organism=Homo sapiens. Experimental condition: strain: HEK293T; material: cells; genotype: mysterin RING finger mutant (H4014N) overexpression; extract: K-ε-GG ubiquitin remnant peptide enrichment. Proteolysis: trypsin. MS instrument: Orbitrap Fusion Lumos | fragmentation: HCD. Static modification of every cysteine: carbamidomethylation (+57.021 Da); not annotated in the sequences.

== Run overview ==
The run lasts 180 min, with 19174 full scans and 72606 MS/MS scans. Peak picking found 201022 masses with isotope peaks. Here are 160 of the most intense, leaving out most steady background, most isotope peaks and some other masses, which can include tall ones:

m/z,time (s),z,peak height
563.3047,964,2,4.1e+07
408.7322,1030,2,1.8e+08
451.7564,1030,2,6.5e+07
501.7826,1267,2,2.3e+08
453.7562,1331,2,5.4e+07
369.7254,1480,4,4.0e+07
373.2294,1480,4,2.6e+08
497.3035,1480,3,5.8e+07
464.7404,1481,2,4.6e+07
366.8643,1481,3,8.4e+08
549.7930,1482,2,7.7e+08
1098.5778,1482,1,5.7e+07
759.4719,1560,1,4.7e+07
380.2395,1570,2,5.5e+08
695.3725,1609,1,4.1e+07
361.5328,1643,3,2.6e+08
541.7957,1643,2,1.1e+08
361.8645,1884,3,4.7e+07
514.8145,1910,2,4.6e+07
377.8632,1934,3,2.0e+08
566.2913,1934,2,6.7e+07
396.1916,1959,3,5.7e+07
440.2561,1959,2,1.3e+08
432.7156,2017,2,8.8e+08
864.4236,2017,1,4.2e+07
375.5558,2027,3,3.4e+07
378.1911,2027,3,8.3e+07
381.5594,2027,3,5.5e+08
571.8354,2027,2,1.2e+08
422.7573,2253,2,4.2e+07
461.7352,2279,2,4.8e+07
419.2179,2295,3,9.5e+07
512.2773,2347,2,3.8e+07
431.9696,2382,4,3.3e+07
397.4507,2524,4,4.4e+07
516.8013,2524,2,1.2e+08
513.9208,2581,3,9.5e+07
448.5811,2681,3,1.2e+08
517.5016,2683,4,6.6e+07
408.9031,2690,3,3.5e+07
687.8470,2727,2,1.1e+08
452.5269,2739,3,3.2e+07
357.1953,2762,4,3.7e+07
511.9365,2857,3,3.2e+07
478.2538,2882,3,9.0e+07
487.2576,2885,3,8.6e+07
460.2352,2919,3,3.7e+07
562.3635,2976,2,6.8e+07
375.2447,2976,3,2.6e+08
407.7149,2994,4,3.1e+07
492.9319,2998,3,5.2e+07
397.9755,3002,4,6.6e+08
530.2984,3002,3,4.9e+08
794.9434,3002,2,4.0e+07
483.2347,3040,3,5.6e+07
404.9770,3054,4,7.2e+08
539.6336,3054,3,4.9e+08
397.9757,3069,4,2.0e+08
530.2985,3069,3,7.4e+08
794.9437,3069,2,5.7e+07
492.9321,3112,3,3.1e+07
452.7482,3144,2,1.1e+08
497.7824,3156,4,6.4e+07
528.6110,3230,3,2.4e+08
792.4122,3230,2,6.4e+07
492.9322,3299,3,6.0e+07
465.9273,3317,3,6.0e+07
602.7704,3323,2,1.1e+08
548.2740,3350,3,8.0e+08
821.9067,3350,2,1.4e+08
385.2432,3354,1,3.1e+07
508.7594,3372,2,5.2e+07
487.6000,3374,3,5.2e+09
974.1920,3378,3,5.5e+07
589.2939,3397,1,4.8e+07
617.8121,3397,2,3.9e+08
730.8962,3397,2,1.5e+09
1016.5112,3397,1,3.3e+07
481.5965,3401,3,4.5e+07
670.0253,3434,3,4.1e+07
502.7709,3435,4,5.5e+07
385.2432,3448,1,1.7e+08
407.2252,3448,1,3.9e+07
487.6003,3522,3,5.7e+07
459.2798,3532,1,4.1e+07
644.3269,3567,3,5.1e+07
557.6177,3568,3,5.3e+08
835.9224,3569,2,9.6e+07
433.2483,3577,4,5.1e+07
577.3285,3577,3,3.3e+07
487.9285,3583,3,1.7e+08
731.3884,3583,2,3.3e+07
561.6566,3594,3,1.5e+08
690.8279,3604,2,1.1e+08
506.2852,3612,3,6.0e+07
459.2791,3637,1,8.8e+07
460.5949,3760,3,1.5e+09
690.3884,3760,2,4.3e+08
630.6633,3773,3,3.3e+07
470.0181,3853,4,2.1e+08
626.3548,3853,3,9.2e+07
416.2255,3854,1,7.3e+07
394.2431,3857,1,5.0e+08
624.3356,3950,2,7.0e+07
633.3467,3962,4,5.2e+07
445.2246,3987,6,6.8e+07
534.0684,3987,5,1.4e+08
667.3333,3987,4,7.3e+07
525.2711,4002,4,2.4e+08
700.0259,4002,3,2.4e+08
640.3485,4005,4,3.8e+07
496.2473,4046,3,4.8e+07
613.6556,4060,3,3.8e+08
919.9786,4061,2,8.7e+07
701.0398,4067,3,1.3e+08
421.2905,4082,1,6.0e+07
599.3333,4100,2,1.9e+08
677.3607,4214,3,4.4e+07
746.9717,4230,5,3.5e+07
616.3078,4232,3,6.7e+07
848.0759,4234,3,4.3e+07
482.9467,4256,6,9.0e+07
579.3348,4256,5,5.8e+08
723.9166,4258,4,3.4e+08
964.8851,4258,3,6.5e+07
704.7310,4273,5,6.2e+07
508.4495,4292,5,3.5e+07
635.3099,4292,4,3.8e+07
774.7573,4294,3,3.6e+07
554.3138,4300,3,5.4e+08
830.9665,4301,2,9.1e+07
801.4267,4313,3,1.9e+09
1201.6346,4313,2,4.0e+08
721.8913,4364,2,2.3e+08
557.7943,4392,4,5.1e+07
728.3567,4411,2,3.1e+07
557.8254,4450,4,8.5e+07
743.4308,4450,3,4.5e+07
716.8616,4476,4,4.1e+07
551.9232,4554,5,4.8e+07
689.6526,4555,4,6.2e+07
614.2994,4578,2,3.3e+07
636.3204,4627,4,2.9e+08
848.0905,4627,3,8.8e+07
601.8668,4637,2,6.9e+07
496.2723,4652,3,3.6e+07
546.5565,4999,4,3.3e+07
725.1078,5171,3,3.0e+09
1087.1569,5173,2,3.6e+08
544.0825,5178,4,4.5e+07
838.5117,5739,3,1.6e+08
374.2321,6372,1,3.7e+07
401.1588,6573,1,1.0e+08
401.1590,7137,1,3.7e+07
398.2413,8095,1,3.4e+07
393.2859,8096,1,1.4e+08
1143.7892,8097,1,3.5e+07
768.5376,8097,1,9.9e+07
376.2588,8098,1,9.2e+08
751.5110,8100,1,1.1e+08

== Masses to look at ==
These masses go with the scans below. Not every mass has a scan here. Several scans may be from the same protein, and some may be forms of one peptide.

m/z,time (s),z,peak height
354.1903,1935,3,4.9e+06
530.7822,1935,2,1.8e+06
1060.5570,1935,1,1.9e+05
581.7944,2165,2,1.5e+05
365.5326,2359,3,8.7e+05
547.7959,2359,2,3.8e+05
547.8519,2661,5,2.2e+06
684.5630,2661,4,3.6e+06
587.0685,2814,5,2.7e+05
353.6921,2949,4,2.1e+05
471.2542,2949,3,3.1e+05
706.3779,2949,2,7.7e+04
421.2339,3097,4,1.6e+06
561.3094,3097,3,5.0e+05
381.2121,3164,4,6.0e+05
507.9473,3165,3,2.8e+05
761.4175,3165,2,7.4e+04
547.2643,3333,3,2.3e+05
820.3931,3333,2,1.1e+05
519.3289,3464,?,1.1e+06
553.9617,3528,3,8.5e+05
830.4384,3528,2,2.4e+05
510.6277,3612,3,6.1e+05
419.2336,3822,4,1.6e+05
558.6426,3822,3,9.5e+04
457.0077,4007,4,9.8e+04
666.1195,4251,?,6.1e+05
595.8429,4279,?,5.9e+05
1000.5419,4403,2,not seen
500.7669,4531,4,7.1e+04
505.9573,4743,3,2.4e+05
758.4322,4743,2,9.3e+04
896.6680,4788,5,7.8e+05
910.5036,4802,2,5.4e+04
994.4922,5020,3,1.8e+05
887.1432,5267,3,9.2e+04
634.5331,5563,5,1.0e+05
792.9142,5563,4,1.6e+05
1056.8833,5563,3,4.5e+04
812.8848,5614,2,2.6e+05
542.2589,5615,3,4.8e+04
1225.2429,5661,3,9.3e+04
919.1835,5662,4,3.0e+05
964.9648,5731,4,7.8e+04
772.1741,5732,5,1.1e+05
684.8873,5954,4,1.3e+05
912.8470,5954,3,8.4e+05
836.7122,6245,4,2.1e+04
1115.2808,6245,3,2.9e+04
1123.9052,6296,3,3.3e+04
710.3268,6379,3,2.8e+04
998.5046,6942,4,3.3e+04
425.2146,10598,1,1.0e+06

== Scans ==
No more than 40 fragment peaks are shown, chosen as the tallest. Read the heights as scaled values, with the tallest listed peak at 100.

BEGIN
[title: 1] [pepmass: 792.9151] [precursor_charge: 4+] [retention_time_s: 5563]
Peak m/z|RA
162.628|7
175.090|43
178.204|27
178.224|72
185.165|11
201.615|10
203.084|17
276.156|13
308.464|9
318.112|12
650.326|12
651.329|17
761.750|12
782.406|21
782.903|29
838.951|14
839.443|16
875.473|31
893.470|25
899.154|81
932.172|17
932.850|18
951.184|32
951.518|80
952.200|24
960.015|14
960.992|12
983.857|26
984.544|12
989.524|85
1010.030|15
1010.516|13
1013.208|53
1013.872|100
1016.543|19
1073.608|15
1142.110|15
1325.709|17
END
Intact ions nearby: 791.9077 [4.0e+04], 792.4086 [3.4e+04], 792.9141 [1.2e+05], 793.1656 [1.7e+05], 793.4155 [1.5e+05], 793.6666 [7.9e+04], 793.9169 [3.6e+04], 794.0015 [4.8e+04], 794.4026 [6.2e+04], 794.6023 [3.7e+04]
What each peak is:
| m/z | ion |
|---|---|
| 175.090 | a(2) |
| 203.084 | b(2) |
| 276.156 | y(2) |
| 318.112 | b(3) |
| 782.406 | y(13)^2+ |
| 782.903 | y(13)^2+ iso1 |
| 838.951 | y(14)^2+ |
| 875.473 | y(21)^3+ |
| 899.154 | y(22)^3+ |
| 932.172 | y(23)^3+ |
| 951.184 | y(24)^3+ |
| 951.518 | y(24)^3+ iso1 |
| 960.015 | y(15)^2+ |
| 960.992 | b(17)-H2O^2+ |
| 984.544 | y(8)-NH3 |
| 989.524 | y(25)^3+ |
| 1013.208 | y(26)^3+ |
| 1016.543 | y(16)^2+ |
| 1325.709 | y(11)-H2O |
Assignment: MADGVANVEHILK(gg)IGYLNDRVDELLEK - strong
Protein: Cytosolic 5'-nucleotidase 3A (NT5C3A, Q9H0P0)

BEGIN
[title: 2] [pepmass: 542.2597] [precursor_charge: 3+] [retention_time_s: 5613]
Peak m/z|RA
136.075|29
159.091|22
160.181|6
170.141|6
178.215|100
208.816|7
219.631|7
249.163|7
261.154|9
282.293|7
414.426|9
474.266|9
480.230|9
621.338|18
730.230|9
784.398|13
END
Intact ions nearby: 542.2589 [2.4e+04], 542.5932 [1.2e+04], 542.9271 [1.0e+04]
What each peak is:
| m/z | ion |
|---|---|
| 136.075 | imm. Y |
| 159.091 | imm. W |
| 261.154 | y(2) |
| 474.266 | y(4) |
| 621.338 | y(5) |
| 784.398 | y(6) |
Assignment: YFGGMVWYFVNNK - strong
Protein: Small ribosomal subunit protein mS22 (MRPS22, P82650)

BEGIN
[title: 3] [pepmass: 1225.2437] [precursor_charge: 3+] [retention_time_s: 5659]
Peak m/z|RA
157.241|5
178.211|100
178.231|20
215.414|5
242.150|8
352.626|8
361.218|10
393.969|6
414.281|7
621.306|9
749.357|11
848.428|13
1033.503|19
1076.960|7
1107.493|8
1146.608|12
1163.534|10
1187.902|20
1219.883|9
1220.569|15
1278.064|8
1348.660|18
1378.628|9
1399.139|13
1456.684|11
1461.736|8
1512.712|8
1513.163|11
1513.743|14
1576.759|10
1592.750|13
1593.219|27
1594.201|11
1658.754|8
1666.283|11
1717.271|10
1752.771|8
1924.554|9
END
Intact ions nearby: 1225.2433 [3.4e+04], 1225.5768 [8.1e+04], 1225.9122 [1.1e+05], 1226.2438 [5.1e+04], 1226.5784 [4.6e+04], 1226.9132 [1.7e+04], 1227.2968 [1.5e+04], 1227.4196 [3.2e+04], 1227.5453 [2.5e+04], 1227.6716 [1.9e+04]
What each peak is:
| m/z | ion |
|---|---|
| 242.150 | b(3) |
| 361.218 | y(3) |
| 621.306 | y(5) |
| 749.357 | y(6) |
| 848.428 | y(7) |
| 1033.503 | y(9) |
| 1146.608 | y(10) |
| 1163.534 | b(19)^2+ |
| 1348.660 | y(12) |
| 1461.736 | y(13) |
| 1512.712 | y(25)^2+ |
| 1576.759 | y(14) |
| 1592.750 | b(27)^2+ |
| 1666.283 | y(27)^2+ |
Assignment: GLATFCLDK(gg)DALRDEYDDLSDLNAVQMESVR - strong
Protein: Membrane-associated progesterone receptor component 2 (PGRMC2, O15173)

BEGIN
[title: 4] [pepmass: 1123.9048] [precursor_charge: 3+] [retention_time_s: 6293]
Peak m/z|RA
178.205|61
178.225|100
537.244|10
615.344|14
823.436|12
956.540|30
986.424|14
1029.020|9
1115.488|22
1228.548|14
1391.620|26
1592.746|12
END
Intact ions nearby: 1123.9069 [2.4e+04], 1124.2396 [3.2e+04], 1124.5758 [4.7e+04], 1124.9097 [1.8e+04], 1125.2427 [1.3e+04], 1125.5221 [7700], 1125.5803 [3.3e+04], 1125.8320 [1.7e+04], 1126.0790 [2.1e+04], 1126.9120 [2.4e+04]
What each peak is:
| m/z | ion |
|---|---|
| 537.244 | y(5) |
| 956.540 | b(8) |
| 986.424 | y(9) |
| 1029.020 | y(19)-H2O^2+ |
| 1115.488 | y(10) |
| 1228.548 | y(11) |
| 1391.620 | y(12) |
Assignment: VLESK(gg)SVVPGGGAVEAALSIYLENYATSMGSR - weak
Protein: T-complex protein 1 subunit alpha (TCP1, P17987), if the peptide is right

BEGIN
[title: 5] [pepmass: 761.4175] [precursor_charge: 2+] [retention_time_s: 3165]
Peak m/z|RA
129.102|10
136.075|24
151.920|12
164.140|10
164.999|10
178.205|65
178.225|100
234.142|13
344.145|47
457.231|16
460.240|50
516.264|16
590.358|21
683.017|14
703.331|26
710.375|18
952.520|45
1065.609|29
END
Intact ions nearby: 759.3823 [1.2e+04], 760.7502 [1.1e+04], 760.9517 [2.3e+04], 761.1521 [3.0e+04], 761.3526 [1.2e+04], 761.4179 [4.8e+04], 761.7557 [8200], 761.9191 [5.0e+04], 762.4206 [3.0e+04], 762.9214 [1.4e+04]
What each peak is:
| m/z | ion |
|---|---|
| 129.102 | y(1)-H2O |
| 234.142 | y(2) |
| 344.145 | b(3) |
| 457.231 | b(4) |
| 460.240 | y(4) |
| 710.375 | y(6) |
| 952.520 | y(7) |
| 1065.609 | y(8) |
Assignment: IDDLIK(gg)LHPESK - very strong
Protein: T-complex protein 1 subunit alpha (TCP1, P17987)

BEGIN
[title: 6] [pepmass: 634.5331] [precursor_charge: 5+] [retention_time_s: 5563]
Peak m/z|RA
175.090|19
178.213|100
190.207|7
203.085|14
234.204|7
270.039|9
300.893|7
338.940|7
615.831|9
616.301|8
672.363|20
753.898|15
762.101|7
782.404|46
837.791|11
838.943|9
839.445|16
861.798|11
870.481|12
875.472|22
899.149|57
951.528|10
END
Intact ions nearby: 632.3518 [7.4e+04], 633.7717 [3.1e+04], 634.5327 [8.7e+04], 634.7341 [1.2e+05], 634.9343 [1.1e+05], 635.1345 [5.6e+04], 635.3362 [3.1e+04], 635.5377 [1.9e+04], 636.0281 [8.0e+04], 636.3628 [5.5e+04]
The same neutral mass as scan 1, at another charge and at about the same time. The peaks in common include scan 1's b(2), y(13)^2+, y(14)^2+, y(21)^3+ and y(22)^3+.
What each peak is:
| m/z | ion |
|---|---|
| 175.090 | a(2) |
| 203.085 | b(2) |
| 615.831 | y(10)^2+ |
| 672.363 | y(11)^2+ |
| 753.898 | y(12)^2+ |
| 782.404 | y(13)^2+ |
| 838.943 | y(14)^2+ |
| 839.445 | y(14)^2+ iso1 |
| 875.472 | y(21)^3+ |
| 899.149 | y(22)^3+ |
Assignment: MADGVANVEHILK(gg)IGYLNDRVDELLEK - strong
Protein: Cytosolic 5'-nucleotidase 3A (NT5C3A, Q9H0P0)

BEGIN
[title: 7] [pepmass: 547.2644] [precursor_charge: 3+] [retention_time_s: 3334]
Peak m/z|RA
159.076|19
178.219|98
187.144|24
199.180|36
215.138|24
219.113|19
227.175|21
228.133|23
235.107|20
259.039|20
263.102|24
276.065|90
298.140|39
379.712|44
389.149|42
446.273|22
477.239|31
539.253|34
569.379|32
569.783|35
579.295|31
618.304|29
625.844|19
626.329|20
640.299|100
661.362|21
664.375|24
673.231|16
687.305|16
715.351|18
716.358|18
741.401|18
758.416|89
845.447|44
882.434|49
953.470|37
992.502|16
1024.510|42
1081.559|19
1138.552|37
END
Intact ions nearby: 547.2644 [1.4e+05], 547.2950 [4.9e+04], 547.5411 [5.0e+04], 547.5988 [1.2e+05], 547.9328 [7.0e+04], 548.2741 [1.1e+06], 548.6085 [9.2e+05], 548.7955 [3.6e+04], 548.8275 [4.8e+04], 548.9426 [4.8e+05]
What each peak is:
| m/z | ion |
|---|---|
| 276.065 | b(2) |
| 389.149 | b(3) |
| 477.239 | y(8)^2+ |
| 539.253 | y(5) |
| 569.783 | y(10)^2+ |
| 626.329 | y(11)^2+ |
| 640.299 | y(6) |
| 687.305 | b(6) |
| 882.434 | y(7) |
| 953.470 | y(8) |
| 1024.510 | y(9) |
| 1138.552 | y(10) |
Assignment: DCLINAAK(gg)TSMSSK - very strong
Protein: T-complex protein 1 subunit alpha (TCP1, P17987)

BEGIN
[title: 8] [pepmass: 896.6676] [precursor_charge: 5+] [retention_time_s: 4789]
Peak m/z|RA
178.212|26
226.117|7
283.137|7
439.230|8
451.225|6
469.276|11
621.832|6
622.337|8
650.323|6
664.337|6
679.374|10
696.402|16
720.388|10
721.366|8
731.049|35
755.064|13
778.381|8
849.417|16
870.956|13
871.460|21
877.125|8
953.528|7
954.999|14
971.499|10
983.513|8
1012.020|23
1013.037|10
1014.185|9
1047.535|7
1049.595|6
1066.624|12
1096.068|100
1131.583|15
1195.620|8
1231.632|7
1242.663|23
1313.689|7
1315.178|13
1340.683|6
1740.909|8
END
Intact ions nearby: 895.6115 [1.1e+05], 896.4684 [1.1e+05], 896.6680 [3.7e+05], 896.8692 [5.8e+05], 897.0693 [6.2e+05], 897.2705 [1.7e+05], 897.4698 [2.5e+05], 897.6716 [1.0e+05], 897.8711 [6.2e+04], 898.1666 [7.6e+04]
What each peak is: -
Assignment: unassigned

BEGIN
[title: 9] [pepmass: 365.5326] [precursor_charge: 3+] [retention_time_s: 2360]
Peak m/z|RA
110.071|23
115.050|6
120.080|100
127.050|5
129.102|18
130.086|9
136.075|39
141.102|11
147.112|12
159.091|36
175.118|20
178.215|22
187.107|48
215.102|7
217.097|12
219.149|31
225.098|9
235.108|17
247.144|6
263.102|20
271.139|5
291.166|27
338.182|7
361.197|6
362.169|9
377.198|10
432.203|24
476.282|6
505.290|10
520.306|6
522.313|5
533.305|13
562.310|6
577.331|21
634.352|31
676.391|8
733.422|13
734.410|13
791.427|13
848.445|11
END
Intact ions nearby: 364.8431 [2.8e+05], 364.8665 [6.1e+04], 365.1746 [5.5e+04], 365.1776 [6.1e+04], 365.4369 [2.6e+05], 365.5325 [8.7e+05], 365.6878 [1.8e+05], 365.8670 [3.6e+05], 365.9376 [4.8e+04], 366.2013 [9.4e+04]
What each peak is:
| m/z | ion |
|---|---|
| 120.080 | imm. F |
| 129.102 | y(1)-H2O |
| 130.086 | y(1)-NH3 |
| 147.112 | y(1) |
| 219.149 | a(2) |
| 247.144 | b(2) |
| 291.166 | y(3) |
| 362.169 | b(3) |
| 533.305 | y(4) |
| 634.352 | y(5) |
| 733.422 | y(6) |
| 848.445 | y(7) |
Assignment: VFDVTK(gg)GSK - very strong
Protein: Membrane-associated progesterone receptor component 2 (PGRMC2, O15173)

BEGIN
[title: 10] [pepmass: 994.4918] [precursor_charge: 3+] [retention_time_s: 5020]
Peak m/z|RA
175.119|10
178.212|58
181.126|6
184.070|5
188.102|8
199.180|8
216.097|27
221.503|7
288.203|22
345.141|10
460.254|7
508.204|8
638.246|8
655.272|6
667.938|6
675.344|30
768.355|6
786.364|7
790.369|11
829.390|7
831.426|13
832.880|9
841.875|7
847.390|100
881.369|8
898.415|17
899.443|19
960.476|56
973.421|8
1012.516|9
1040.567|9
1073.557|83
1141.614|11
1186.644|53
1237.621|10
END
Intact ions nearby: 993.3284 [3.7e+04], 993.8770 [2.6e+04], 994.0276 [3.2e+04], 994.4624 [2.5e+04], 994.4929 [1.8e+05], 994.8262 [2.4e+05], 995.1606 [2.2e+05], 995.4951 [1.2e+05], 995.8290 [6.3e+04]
What each peak is:
| m/z | ion |
|---|---|
| 175.119 | y(1) |
| 188.102 | a(2) |
| 216.097 | b(2) |
| 288.203 | y(2) |
| 345.141 | b(3) |
| 460.254 | y(4) |
| 508.204 | b(4) |
| 638.246 | b(5)-NH3 |
| 655.272 | b(5) |
| 675.344 | y(6) |
| 790.369 | y(7) |
| 841.875 | b(13)^2+ |
| 847.390 | y(8) |
| 898.415 | b(14)^2+ |
| 960.476 | y(9) |
| 1073.557 | y(10) |
| 1186.644 | y(11) |
Assignment: NTEYFNQLK(gg)DNSNIILLGDSQGDLR - very strong
Protein: Cytosolic 5'-nucleotidase 3A (NT5C3A, Q9H0P0)

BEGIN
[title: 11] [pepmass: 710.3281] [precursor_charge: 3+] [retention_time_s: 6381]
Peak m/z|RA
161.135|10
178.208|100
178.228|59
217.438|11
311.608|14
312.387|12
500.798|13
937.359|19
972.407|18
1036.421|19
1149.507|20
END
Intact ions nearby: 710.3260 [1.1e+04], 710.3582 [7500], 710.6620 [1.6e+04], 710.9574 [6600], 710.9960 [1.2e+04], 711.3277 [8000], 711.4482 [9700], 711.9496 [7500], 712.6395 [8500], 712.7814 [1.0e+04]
What each peak is:
| m/z | ion |
|---|---|
| 937.359 | y(6) |
| 1036.421 | y(7) |
| 1149.507 | y(8) |
Assignment: WFYSPWLLVECYM(ox)YR - weak
Protein: Damage-control phosphatase ARMT1 (ARMT1, Q9H993), if the peptide is right

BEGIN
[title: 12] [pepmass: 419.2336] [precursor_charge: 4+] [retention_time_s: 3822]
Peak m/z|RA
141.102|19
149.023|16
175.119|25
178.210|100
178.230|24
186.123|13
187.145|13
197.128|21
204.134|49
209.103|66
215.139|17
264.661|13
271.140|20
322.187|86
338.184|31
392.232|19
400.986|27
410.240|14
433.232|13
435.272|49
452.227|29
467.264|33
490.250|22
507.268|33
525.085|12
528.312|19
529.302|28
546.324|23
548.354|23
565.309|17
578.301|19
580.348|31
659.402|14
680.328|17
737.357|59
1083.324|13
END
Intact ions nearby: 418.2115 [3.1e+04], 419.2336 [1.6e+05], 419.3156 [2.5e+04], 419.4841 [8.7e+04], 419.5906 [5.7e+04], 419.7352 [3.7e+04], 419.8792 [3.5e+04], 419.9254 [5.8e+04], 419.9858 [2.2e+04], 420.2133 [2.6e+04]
What each peak is:
| m/z | ion |
|---|---|
| 175.119 | y(1) |
| 209.103 | b(2) |
| 322.187 | b(3) |
| 338.184 | y(2) |
| 435.272 | b(4) |
| 452.227 | y(3) |
| 490.250 | y(7)^2+ |
| 548.354 | b(5) |
| 565.309 | y(4) |
| 737.357 | y(6) |
Assignment: AHLILFK(gg)GDLNYR - very strong
Protein: Damage-control phosphatase ARMT1 (ARMT1, Q9H993)

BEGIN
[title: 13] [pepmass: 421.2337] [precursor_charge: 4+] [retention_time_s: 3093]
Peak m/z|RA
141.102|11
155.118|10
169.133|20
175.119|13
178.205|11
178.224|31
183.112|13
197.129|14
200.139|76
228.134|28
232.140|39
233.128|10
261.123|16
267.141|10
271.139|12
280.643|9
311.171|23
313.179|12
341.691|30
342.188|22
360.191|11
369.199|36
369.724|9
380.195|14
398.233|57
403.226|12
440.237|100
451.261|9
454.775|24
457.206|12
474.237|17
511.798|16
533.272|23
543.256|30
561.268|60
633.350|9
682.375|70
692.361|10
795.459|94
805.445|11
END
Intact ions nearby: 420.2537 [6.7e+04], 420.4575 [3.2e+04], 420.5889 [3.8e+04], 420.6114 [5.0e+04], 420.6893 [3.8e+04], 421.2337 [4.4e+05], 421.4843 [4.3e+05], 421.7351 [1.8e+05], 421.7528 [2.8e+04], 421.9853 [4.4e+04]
What each peak is:
| m/z | ion |
|---|---|
| 169.133 | PV-CO internal |
| 175.119 | y(1) |
| 197.129 | PV internal |
| 200.139 | NI-CO internal |
| 228.134 | NI internal |
| 232.140 | y(2) |
| 233.128 | a(2) |
| 261.123 | b(2) |
| 311.171 | PVN internal |
| 341.691 | y(5)^2+ |
| 360.191 | b(3) |
| 369.199 | y(3) |
| 398.233 | y(6)^2+ |
| 440.237 | y(4) |
| 454.775 | y(7)^2+ |
| 457.206 | b(4)-NH3 |
| 474.237 | b(4) |
| 511.798 | y(8)^2+ |
| 533.272 | a(5) |
| 543.256 | b(5)-H2O |
| 561.268 | b(5) |
| 682.375 | y(5) |
| 795.459 | y(6) |
Assignment: YPVNSVNILK(gg)AHGR - very strong
Protein: T-complex protein 1 subunit alpha (TCP1, P17987)

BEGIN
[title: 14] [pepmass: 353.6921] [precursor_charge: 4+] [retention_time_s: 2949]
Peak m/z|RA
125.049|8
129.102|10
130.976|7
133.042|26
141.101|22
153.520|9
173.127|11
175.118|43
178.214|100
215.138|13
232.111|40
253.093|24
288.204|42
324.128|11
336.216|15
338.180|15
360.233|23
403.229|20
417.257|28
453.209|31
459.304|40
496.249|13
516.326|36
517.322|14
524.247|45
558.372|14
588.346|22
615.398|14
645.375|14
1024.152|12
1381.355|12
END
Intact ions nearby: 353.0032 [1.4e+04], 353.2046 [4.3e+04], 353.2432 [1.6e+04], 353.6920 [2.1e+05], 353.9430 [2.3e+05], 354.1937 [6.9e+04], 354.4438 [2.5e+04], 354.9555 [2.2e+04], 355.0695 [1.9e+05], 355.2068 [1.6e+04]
What each peak is:
| m/z | ion |
|---|---|
| 133.042 | imm. C(cam) |
| 173.127 | a(2) |
| 175.118 | y(1) |
| 324.128 | HDA internal |
| 338.180 | b(3) |
| 417.257 | y(2) |
| 453.209 | b(4) |
| 496.249 | a(5) |
| 516.326 | y(3) |
| 524.247 | b(5) |
| 615.398 | y(4) |
Assignment: SLHDALCVVK(gg)R - very strong
Protein: T-complex protein 1 subunit alpha (TCP1, P17987)

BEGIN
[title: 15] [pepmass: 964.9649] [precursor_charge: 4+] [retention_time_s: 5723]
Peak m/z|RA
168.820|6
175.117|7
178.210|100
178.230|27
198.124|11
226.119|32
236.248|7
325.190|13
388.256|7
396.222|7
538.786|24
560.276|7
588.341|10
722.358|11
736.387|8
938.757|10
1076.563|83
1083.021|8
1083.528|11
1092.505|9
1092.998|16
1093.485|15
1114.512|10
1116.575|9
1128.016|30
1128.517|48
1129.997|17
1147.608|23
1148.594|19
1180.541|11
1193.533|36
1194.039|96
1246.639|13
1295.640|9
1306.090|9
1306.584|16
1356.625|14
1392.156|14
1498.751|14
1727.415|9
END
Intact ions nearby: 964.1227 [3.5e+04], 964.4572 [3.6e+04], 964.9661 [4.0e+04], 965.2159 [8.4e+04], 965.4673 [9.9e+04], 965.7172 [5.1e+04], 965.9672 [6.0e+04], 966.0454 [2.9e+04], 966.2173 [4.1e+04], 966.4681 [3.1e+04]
What each peak is:
| m/z | ion |
|---|---|
| 325.190 | PQV internal |
| 388.256 | y(3) |
| 396.222 | PQVA internal |
| 538.786 | y(9)^2+ |
| 560.276 | PDLYA internal |
| 588.341 | y(5) |
| 736.387 | y(13)^2+ |
| 1076.563 | y(9) |
| 1092.505 | b(16)^2+ |
| 1092.998 | b(16)^2+ iso1 |
| 1128.016 | b(17)^2+ |
| 1128.517 | b(17)^2+ iso1 |
| 1147.608 | y(10) |
| 1180.541 | y(20)^2+ |
| 1193.533 | b(18)^2+ |
| 1194.039 | b(18)^2+ iso1 |
| 1306.090 | b(20)^2+ |
| 1306.584 | b(20)^2+ iso1 |
Assignment: WVYHNHIFWTLPHEYCAMPQVAPDLYAELQK - strong
Protein: Damage-control phosphatase ARMT1 (ARMT1, Q9H993)

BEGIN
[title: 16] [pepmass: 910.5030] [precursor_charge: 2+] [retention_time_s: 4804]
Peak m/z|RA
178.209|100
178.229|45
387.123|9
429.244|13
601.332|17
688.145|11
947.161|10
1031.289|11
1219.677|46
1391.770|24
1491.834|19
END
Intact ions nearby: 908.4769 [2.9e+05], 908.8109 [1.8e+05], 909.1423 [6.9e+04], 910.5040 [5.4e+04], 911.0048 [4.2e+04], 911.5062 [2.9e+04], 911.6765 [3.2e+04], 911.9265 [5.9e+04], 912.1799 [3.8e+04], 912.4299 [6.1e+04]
What each peak is:
| m/z | ion |
|---|---|
| 429.244 | b(3) |
| 601.332 | b(5) |
| 1219.677 | y(10) |
| 1391.770 | y(12) |
Assignment: SK(gg)VTAPLECSFLLLK - weak
Protein: Zinc finger TRAF-type-containing protein 1 (ZFTRAF1, P0DTL6), if the peptide is right

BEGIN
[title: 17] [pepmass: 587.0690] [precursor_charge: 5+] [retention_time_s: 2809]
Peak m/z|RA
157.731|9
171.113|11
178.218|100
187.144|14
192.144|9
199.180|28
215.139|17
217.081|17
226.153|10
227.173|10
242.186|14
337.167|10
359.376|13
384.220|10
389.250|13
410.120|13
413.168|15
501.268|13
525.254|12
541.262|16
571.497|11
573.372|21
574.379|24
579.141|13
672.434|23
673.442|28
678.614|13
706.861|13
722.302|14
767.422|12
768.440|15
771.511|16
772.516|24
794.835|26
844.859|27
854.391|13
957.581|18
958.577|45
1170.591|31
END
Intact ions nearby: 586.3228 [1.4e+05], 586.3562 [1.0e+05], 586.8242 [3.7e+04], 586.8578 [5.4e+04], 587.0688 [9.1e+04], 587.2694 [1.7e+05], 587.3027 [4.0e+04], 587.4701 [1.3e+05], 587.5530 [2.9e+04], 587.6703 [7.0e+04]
What each peak is:
| m/z | ion |
|---|---|
| 199.180 | a(2) |
| 227.173 | b(2) |
| 384.220 | b(7)^2+ |
| 541.262 | y(8)-H2O^2+ |
| 722.302 | y(17)^3+ |
| 767.422 | b(7) |
| 844.859 | y(13)^2+ |
Assignment: LLKPGEEPSEYTDEEDTKDHNK(gg)QD - very weak; else LLKPGEEPSEYTDEEDTK(gg)DHNKQD - very weak
Protein: Membrane-associated progesterone receptor component 2 (PGRMC2, O15173), if the peptide is right

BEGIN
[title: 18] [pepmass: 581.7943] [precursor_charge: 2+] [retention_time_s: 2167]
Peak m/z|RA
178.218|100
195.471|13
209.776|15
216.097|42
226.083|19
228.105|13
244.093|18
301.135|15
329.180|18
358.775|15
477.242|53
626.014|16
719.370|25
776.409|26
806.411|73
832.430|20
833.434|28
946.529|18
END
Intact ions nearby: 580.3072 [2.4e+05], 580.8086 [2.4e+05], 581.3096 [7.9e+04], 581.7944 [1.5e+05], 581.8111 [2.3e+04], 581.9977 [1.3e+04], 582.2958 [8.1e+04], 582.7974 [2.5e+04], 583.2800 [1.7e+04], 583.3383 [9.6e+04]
What each peak is:
| m/z | ion |
|---|---|
| 216.097 | a(2) |
| 226.083 | b(2)-H2O |
| 244.093 | b(2) |
| 329.180 | a(3) |
| 477.242 | y(5) |
| 719.370 | y(6) |
| 806.411 | y(7) |
Assignment: (ac)-SNLSK(gg)GTGSR - strong
Protein: Cullin-3 (CUL3, Q13618)

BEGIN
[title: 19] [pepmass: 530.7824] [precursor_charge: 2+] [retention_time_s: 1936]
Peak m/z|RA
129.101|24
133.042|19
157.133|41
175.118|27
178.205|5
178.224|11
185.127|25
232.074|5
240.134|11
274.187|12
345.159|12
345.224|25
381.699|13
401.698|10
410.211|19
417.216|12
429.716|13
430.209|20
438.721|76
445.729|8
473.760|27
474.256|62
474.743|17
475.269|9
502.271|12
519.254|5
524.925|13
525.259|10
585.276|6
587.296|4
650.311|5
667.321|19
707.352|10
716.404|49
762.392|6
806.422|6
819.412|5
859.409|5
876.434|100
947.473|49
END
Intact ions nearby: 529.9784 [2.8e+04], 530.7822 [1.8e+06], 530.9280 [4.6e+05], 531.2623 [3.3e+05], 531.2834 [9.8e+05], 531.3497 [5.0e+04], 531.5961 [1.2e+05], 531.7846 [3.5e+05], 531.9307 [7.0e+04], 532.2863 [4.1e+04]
What each peak is:
| m/z | ion |
|---|---|
| 133.042 | imm. C(cam) |
| 157.133 | a(2) |
| 175.118 | y(1) |
| 185.127 | b(2) |
| 232.074 | AC internal |
| 274.187 | y(2) |
| 345.159 | b(3) |
| 345.224 | y(3) |
| 429.716 | y(6)-H2O^2+ |
| 430.209 | y(6)-NH3^2+ |
| 438.721 | y(6)^2+ |
| 587.296 | b(4) |
| 716.404 | y(5) |
| 859.409 | y(6)-NH3 |
| 876.434 | y(6) |
| 947.473 | y(7) |
Assignment: LACK(gg)EAVR - very strong
Protein: T-complex protein 1 subunit alpha (TCP1, P17987)

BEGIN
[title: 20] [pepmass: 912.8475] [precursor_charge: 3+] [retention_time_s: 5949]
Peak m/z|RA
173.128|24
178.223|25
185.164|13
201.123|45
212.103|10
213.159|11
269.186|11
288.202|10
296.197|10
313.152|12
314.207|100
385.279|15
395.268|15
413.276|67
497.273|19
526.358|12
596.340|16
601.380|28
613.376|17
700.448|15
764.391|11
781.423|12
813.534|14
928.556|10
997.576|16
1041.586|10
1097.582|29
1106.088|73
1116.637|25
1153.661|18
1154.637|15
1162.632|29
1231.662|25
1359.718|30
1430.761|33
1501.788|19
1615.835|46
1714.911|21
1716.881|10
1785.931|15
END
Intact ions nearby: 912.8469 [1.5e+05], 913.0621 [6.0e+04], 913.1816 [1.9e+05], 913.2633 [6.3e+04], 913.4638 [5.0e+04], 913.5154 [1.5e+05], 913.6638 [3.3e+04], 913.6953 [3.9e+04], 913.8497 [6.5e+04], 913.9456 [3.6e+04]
What each peak is:
| m/z | ion |
|---|---|
| 173.128 | a(2) |
| 185.164 | LV-CO internal |
| 201.123 | b(2) |
| 212.103 | PN internal |
| 213.159 | LV internal |
| 288.202 | y(2) |
| 296.197 | b(3)-H2O |
| 313.152 | PNT internal |
| 314.207 | b(3) |
| 385.279 | a(4) |
| 395.268 | b(4)-H2O |
| 413.276 | b(4) |
| 497.273 | PNTLA internal |
| 526.358 | b(5) |
| 596.340 | PNTLAV internal |
| 601.380 | y(4) |
| 700.448 | y(5) |
| 813.534 | y(6) |
| 928.556 | y(7) |
| 1097.582 | y(20)-NH3^2+ |
| 1106.088 | y(20)^2+ |
| 1116.637 | y(9) |
| 1162.632 | y(21)^2+ |
| 1231.662 | y(10) |
| 1359.718 | y(11) |
| 1430.761 | y(12) |
| 1501.788 | y(13) |
| 1615.835 | y(14) |
| 1714.911 | y(15) |
| 1785.931 | y(16) |
Assignment: SLLVIPNTLAVNAAQDSTDLVAK(gg)LR - very strong
Protein: T-complex protein 1 subunit alpha (TCP1, P17987)

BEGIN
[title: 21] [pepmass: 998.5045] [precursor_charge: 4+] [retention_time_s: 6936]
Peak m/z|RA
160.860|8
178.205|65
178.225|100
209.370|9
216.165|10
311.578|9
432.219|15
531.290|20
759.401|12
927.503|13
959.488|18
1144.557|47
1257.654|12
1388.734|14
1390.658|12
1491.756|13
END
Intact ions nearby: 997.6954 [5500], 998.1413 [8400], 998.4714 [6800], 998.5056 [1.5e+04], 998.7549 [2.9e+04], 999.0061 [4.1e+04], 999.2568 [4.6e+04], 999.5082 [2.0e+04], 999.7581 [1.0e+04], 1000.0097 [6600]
What each peak is:
| m/z | ion |
|---|---|
| 432.219 | y(3) |
| 531.290 | y(4) |
| 759.401 | y(6) |
| 959.488 | y(8) |
| 1144.557 | y(10) |
| 1257.654 | y(11) |
Assignment: IAK(gg)ASGATILSTLANLEGEETFEAAMLGQAEEVVQER - weak
Protein: T-complex protein 1 subunit alpha (TCP1, P17987), if the peptide is right

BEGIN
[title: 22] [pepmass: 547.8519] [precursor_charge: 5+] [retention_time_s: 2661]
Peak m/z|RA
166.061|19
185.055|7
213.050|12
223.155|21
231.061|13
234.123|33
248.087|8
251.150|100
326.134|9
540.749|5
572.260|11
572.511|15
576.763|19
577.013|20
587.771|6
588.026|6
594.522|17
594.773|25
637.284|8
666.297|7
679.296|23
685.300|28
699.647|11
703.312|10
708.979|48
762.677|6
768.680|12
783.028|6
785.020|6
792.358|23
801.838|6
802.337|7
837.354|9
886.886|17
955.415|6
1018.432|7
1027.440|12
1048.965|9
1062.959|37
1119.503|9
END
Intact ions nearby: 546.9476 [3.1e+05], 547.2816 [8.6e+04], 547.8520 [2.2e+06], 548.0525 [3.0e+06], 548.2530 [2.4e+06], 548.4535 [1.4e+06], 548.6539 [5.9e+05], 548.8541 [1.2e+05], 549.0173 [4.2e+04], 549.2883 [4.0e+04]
What each peak is:
| m/z | ion |
|---|---|
| 223.155 | a(2) |
| 231.061 | y(2)-NH3 |
| 248.087 | y(2) |
| 251.150 | b(2) |
| 768.680 | b(20)^3+ |
| 792.358 | b(21)^3+ |
Assignment: LHPESKDDK(gg)HGSYEDAVHSGALND - very weak; else LHPESK(gg)DDKHGSYEDAVHSGALND - very weak
Protein: T-complex protein 1 subunit alpha (TCP1, P17987), if the peptide is right

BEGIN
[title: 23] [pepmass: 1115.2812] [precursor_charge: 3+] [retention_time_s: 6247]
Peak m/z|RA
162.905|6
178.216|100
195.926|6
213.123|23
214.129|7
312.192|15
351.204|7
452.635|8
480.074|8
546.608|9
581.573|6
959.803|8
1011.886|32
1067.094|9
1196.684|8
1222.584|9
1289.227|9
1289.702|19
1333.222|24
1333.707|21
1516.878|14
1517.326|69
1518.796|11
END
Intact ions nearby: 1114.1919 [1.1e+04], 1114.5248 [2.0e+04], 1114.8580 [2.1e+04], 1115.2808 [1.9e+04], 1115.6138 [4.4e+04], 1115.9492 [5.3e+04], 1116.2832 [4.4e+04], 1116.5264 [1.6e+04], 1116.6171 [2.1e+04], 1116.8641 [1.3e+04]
What each peak is:
| m/z | ion |
|---|---|
| 213.123 | b(2) |
| 312.192 | b(3) |
| 1196.684 | y(20)^2+ |
| 1289.227 | y(22)^2+ |
Assignment: (ac)-AVVPASLSGQDVGSFAYLTIK(gg)DRIPQILTK - weak; else (ac)-AVVPASLSGQDVGSFAYLTIKDRIPQILTK(gg) - very weak
Protein: Damage-control phosphatase ARMT1 (ARMT1, Q9H993), if the peptide is right

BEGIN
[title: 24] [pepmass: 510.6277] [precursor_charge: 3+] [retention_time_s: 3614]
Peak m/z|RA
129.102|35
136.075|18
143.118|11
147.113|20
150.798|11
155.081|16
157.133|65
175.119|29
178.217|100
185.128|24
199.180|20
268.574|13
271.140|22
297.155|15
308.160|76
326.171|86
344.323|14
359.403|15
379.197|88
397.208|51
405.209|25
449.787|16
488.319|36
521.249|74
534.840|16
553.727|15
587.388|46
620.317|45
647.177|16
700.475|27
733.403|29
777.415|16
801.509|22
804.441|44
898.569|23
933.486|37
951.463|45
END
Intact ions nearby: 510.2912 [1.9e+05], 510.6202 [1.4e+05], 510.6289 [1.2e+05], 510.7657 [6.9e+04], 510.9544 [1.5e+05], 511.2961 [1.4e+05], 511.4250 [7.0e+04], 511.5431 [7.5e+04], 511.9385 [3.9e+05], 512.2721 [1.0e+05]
What each peak is:
| m/z | ion |
|---|---|
| 129.102 | y(1)-H2O |
| 147.113 | y(1) |
| 449.787 | y(7)^2+ |
| 488.319 | y(3) |
| 587.388 | y(4) |
| 700.475 | y(5) |
| 801.509 | y(6) |
| 898.569 | y(7) |
Assignment: QAGVFEPTIVK(gg)VK - very strong
Protein: T-complex protein 1 subunit alpha (TCP1, P17987)

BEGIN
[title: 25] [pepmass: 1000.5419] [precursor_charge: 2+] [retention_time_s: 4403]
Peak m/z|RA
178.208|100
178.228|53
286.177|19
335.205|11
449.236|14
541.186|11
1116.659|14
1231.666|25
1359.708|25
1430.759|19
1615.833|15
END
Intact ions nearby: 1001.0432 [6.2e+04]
Relative to scan 20, this peptide measures about 736.45 Da lighter. Recurring here: that scan's y(9), y(10), y(11), y(12) and y(14).
What each peak is:
| m/z | ion |
|---|---|
| 286.177 | b(3) |
| 1116.659 | y(9) |
| 1231.666 | y(10) |
| 1359.708 | y(11) |
| 1430.759 | y(12) |
| 1615.833 | y(14) |
Assignment: TLAVNAAQDSTDLVAK(gg)LR - strong
Protein: T-complex protein 1 subunit alpha (TCP1, P17987)

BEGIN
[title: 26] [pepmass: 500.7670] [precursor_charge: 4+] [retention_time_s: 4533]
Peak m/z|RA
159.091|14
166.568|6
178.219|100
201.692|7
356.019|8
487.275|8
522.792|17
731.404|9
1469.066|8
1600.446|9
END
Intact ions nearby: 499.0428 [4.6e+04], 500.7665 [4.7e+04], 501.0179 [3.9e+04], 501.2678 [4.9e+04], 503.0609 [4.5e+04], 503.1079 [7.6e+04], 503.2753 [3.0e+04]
What each peak is:
| m/z | ion |
|---|---|
| 159.091 | imm. W |
| 487.275 | y(7)^2+ |
| 522.792 | y(8)^2+ |
| 731.404 | y(6) |
Assignment: PSETLWEIAK(gg)AEVEKR - weak
Protein: Cytoplasmic dynein 2 light intermediate chain 1 (DYNC2LI1, Q8TCX1), if the peptide is right

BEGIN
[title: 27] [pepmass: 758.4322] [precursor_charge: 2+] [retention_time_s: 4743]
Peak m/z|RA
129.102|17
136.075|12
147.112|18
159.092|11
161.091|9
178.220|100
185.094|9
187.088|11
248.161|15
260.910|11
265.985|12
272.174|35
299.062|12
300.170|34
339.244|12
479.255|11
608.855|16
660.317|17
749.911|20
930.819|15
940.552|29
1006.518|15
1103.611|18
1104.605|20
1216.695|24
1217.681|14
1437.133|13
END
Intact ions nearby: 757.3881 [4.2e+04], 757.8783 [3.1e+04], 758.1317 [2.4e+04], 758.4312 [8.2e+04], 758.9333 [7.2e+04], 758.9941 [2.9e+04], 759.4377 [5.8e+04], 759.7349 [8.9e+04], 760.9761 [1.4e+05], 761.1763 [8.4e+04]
What each peak is:
| m/z | ion |
|---|---|
| 129.102 | y(1)-H2O |
| 136.075 | imm. Y |
| 147.112 | y(1) |
| 159.092 | imm. W |
| 248.161 | y(2) |
| 272.174 | a(2) |
| 300.170 | b(2) |
| 608.855 | y(10)^2+ |
| 749.911 | prec-NH3^2+ |
| 940.552 | y(8) |
| 1103.611 | y(9) |
| 1104.605 | y(9) iso1 |
| 1216.695 | y(10) |
Assignment: WLLYHELVLTTK - strong
Protein: Pre-mRNA-splicing factor ATP-dependent RNA helicase DHX16 (DHX16, O60231)

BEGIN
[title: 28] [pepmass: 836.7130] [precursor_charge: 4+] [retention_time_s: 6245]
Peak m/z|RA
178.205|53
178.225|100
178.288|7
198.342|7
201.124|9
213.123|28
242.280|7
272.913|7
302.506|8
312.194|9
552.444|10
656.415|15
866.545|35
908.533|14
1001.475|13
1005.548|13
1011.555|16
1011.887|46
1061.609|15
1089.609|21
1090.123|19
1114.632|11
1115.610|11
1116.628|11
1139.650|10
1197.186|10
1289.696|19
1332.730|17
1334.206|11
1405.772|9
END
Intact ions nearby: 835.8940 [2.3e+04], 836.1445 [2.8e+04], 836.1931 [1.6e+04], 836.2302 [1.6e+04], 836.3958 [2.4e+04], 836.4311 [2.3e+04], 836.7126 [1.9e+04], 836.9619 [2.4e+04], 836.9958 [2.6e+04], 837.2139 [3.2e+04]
What each peak is:
| m/z | ion |
|---|---|
| 213.123 | b(2) |
| 312.194 | b(3) |
| 908.533 | y(14)^2+ |
| 1011.555 | y(27)^3+ |
| 1011.887 | y(27)^3+ iso1 |
| 1089.609 | y(18)^2+ |
| 1332.730 | y(23)^2+ |
Assignment: (ac)-AVVPASLSGQDVGSFAYLTIK(gg)DRIPQILTK - weak; else (ac)-AVVPASLSGQDVGSFAYLTIKDRIPQILTK(gg) - very weak
Protein: Damage-control phosphatase ARMT1 (ARMT1, Q9H993), if the peptide is right

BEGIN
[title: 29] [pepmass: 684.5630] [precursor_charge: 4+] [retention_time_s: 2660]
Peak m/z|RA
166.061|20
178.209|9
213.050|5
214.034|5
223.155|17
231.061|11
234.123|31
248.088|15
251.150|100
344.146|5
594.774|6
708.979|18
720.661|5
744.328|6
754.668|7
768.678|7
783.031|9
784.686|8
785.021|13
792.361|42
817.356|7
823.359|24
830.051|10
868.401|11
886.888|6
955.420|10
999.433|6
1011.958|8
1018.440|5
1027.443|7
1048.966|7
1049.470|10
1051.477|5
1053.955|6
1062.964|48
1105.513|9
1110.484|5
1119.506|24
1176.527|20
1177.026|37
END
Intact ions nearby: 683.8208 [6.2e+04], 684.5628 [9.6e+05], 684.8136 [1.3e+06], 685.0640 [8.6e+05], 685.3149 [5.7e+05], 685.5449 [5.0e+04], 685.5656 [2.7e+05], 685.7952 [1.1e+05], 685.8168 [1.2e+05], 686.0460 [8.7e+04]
What each peak is:
| m/z | ion |
|---|---|
| 223.155 | a(2) |
| 231.061 | y(2)-NH3 |
| 248.088 | y(2) |
| 251.150 | b(2) |
| 344.146 | y(3)-NH3 |
| 720.661 | b(18)^3+ |
| 768.678 | b(20)^3+ |
| 792.361 | b(21)^3+ |
| 830.051 | b(22)^3+ |
| 1011.958 | b(17)^2+ |
Assignment: LHPESKDDK(gg)HGSYEDAVHSGALND - weak; else LHPESK(gg)DDKHGSYEDAVHSGALND - weak
Protein: T-complex protein 1 subunit alpha (TCP1, P17987)

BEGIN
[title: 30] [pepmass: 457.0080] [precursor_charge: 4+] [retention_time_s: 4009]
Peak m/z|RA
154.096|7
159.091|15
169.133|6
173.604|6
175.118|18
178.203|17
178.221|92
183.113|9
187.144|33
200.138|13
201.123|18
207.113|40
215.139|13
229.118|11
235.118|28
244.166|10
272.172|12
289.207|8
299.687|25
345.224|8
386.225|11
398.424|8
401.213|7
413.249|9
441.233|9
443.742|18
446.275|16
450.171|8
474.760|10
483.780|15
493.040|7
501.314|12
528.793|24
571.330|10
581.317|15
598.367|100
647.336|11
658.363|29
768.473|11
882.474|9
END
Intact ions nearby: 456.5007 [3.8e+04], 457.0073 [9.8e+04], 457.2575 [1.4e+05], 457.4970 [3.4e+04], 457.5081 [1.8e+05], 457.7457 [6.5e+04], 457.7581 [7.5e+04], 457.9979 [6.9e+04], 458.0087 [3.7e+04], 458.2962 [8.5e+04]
What each peak is:
| m/z | ion |
|---|---|
| 159.091 | imm. W |
| 175.118 | y(1) |
| 200.138 | a(2) |
| 272.172 | y(2) |
| 386.225 | y(7)^2+ |
| 443.742 | y(8)^2+ |
| 528.793 | y(10)^2+ |
| 571.330 | y(5) |
| 658.363 | y(6) |
Assignment: NLK(gg)WIGLDLSNGKPR - very strong
Protein: T-complex protein 1 subunit alpha (TCP1, P17987)

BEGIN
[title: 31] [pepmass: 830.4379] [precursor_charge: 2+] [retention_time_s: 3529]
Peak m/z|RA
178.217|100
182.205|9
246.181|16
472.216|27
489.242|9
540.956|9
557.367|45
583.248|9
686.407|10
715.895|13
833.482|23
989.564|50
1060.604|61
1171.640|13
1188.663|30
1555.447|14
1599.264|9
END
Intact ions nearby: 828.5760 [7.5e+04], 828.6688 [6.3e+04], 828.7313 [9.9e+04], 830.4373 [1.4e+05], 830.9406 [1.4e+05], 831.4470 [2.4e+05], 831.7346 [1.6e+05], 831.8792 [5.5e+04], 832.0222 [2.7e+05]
What each peak is:
| m/z | ion |
|---|---|
| 246.181 | y(2) |
| 472.216 | b(3) |
| 557.367 | y(5) |
| 583.248 | b(4)-NH3 |
| 686.407 | y(6) |
| 715.895 | y(12)^2+ |
| 833.482 | y(7) |
| 989.564 | y(9) |
| 1060.604 | y(10) |
| 1171.640 | y(11)-NH3 |
| 1188.663 | y(11) |
Assignment: DNK(gg)QAGVFEPTIVK - very strong
Protein: T-complex protein 1 subunit alpha (TCP1, P17987)

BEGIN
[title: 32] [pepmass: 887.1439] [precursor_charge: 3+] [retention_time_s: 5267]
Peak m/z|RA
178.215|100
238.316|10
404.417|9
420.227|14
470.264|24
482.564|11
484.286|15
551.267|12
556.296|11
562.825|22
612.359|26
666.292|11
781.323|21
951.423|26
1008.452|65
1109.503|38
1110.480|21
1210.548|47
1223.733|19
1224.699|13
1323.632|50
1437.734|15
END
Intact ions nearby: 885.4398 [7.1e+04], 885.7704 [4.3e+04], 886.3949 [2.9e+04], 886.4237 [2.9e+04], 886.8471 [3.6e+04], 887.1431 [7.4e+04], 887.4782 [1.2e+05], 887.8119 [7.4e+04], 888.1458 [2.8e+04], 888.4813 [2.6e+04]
What each peak is:
| m/z | ion |
|---|---|
| 420.227 | y(3) |
| 484.286 | b(3) |
| 551.267 | y(4) |
| 562.825 | b(10)^2+ |
| 612.359 | b(11)^2+ |
| 666.292 | y(5) |
| 781.323 | y(6) |
| 951.423 | y(8) |
| 1008.452 | y(9) |
| 1109.503 | y(10) |
| 1210.548 | y(11) |
| 1223.733 | b(11) |
| 1323.632 | y(12) |
Assignment: IQK(gg)ILATGANVILTTGGIDDMCLK - very strong
Protein: T-complex protein 1 subunit alpha (TCP1, P17987)

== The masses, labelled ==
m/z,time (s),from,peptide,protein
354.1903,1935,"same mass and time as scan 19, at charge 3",LACK(gg)EAVR,TCP1
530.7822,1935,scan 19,LACK(gg)EAVR,TCP1
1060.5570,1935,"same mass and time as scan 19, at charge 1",LACK(gg)EAVR,TCP1
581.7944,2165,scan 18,(ac)-SNLSK(gg)GTGSR,CUL3
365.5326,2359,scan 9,VFDVTK(gg)GSK,PGRMC2
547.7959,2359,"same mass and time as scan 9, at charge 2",VFDVTK(gg)GSK,PGRMC2
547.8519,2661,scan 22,LHPESKDDK(gg)HGSYEDAVHSGALND (only a guess),"TCP1, if the peptide is right"
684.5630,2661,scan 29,LHPESKDDK(gg)HGSYEDAVHSGALND (site uncertain),TCP1
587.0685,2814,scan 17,LLKPGEEPSEYTDEEDTKDHNK(gg)QD (only a guess),"PGRMC2, if the peptide is right"
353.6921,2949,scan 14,SLHDALCVVK(gg)R,TCP1
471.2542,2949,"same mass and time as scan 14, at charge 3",SLHDALCVVK(gg)R,TCP1
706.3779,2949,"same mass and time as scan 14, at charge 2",SLHDALCVVK(gg)R,TCP1
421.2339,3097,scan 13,YPVNSVNILK(gg)AHGR,TCP1
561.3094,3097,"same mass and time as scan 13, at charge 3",YPVNSVNILK(gg)AHGR,TCP1
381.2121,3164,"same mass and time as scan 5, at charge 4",IDDLIK(gg)LHPESK,TCP1
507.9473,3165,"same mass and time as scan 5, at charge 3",IDDLIK(gg)LHPESK,TCP1
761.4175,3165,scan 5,IDDLIK(gg)LHPESK,TCP1
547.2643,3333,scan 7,DCLINAAK(gg)TSMSSK,TCP1
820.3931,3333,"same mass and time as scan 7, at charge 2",DCLINAAK(gg)TSMSSK,TCP1
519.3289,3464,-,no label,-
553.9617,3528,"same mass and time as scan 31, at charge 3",DNK(gg)QAGVFEPTIVK,TCP1
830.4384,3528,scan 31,DNK(gg)QAGVFEPTIVK,TCP1
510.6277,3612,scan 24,QAGVFEPTIVK(gg)VK,TCP1
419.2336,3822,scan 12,AHLILFK(gg)GDLNYR,ARMT1
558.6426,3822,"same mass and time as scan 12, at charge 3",AHLILFK(gg)GDLNYR,ARMT1
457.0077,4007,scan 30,NLK(gg)WIGLDLSNGKPR,TCP1
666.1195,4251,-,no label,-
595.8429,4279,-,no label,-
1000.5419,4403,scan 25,TLAVNAAQDSTDLVAK(gg)LR,TCP1
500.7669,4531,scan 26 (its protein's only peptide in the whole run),PSETLWEIAK(gg)AEVEKR (uncertain),"DYNC2LI1, if the peptide is right (rests on one peptide)"
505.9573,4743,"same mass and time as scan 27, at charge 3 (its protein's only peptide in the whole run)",WLLYHELVLTTK,DHX16 (rests on one peptide)
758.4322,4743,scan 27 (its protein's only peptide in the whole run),WLLYHELVLTTK,DHX16 (rests on one peptide)
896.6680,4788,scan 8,no label,-
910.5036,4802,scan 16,SK(gg)VTAPLECSFLLLK (uncertain),"ZFTRAF1, if the peptide is right"
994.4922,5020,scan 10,NTEYFNQLK(gg)DNSNIILLGDSQGDLR,NT5C3A
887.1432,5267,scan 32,IQK(gg)ILATGANVILTTGGIDDMCLK,TCP1
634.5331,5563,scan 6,MADGVANVEHILK(gg)IGYLNDRVDELLEK,NT5C3A
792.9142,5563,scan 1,MADGVANVEHILK(gg)IGYLNDRVDELLEK,NT5C3A
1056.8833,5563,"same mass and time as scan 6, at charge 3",MADGVANVEHILK(gg)IGYLNDRVDELLEK,NT5C3A
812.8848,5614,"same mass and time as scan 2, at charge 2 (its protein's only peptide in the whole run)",YFGGMVWYFVNNK,MRPS22 (rests on one peptide)
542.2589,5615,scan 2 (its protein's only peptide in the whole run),YFGGMVWYFVNNK,MRPS22 (rests on one peptide)
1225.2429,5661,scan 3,GLATFCLDK(gg)DALRDEYDDLSDLNAVQMESVR,PGRMC2
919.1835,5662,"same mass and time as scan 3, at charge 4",GLATFCLDK(gg)DALRDEYDDLSDLNAVQMESVR,PGRMC2
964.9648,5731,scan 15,WVYHNHIFWTLPHEYCAMPQVAPDLYAELQK,ARMT1
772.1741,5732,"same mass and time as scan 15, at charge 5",WVYHNHIFWTLPHEYCAMPQVAPDLYAELQK,ARMT1
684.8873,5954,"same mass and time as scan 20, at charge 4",SLLVIPNTLAVNAAQDSTDLVAK(gg)LR,TCP1
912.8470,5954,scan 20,SLLVIPNTLAVNAAQDSTDLVAK(gg)LR,TCP1
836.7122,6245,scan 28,(ac)-AVVPASLSGQDVGSFAYLTIK(gg)DRIPQILTK (only a guess),"ARMT1, if the peptide is right"
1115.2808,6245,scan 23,(ac)-AVVPASLSGQDVGSFAYLTIK(gg)DRIPQILTK (uncertain),"ARMT1, if the peptide is right"
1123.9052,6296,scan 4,VLESK(gg)SVVPGGGAVEAALSIYLENYATSMGSR (uncertain),"TCP1, if the peptide is right"
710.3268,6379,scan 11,WFYSPWLLVECYM(ox)YR (uncertain),"ARMT1, if the peptide is right"
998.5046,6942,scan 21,IAK(gg)ASGATILSTLANLEGEETFEAAMLGQAEEVVQER (uncertain),"TCP1, if the peptide is right"
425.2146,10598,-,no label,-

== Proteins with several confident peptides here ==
- Scans 1, 6 and 10: 2 peptides of Cytosolic 5'-nucleotidase 3A (NT5C3A, Q9H0P0). These scans cover residues 259-310 of its 336 residues.
- Scans 3 and 9: 2 peptides of Membrane-associated progesterone receptor component 2 (PGRMC2, O15173). These scans cover residues 127-135 and 154-184 of its 223 residues. Scan 17 may belong here too.
- Scans 5, 7, 13, 14, 19, 20, 24, 25, 29, 30, 31 and 32: 12 peptides of T-complex protein 1 subunit alpha (TCP1, P17987). These scans cover residues 123-130, 146-159, 190-203, 275-298, 391-401, 444-468, 482-512 and 527-556 of its 556 residues. Scans 4, 21 and 22 may belong here too.
- Scans 12 and 15: 2 peptides of Damage-control phosphatase ARMT1 (ARMT1, Q9H993). These scans cover residues 328-371 of its 441 residues. Scans 11, 23 and 28 may belong here too.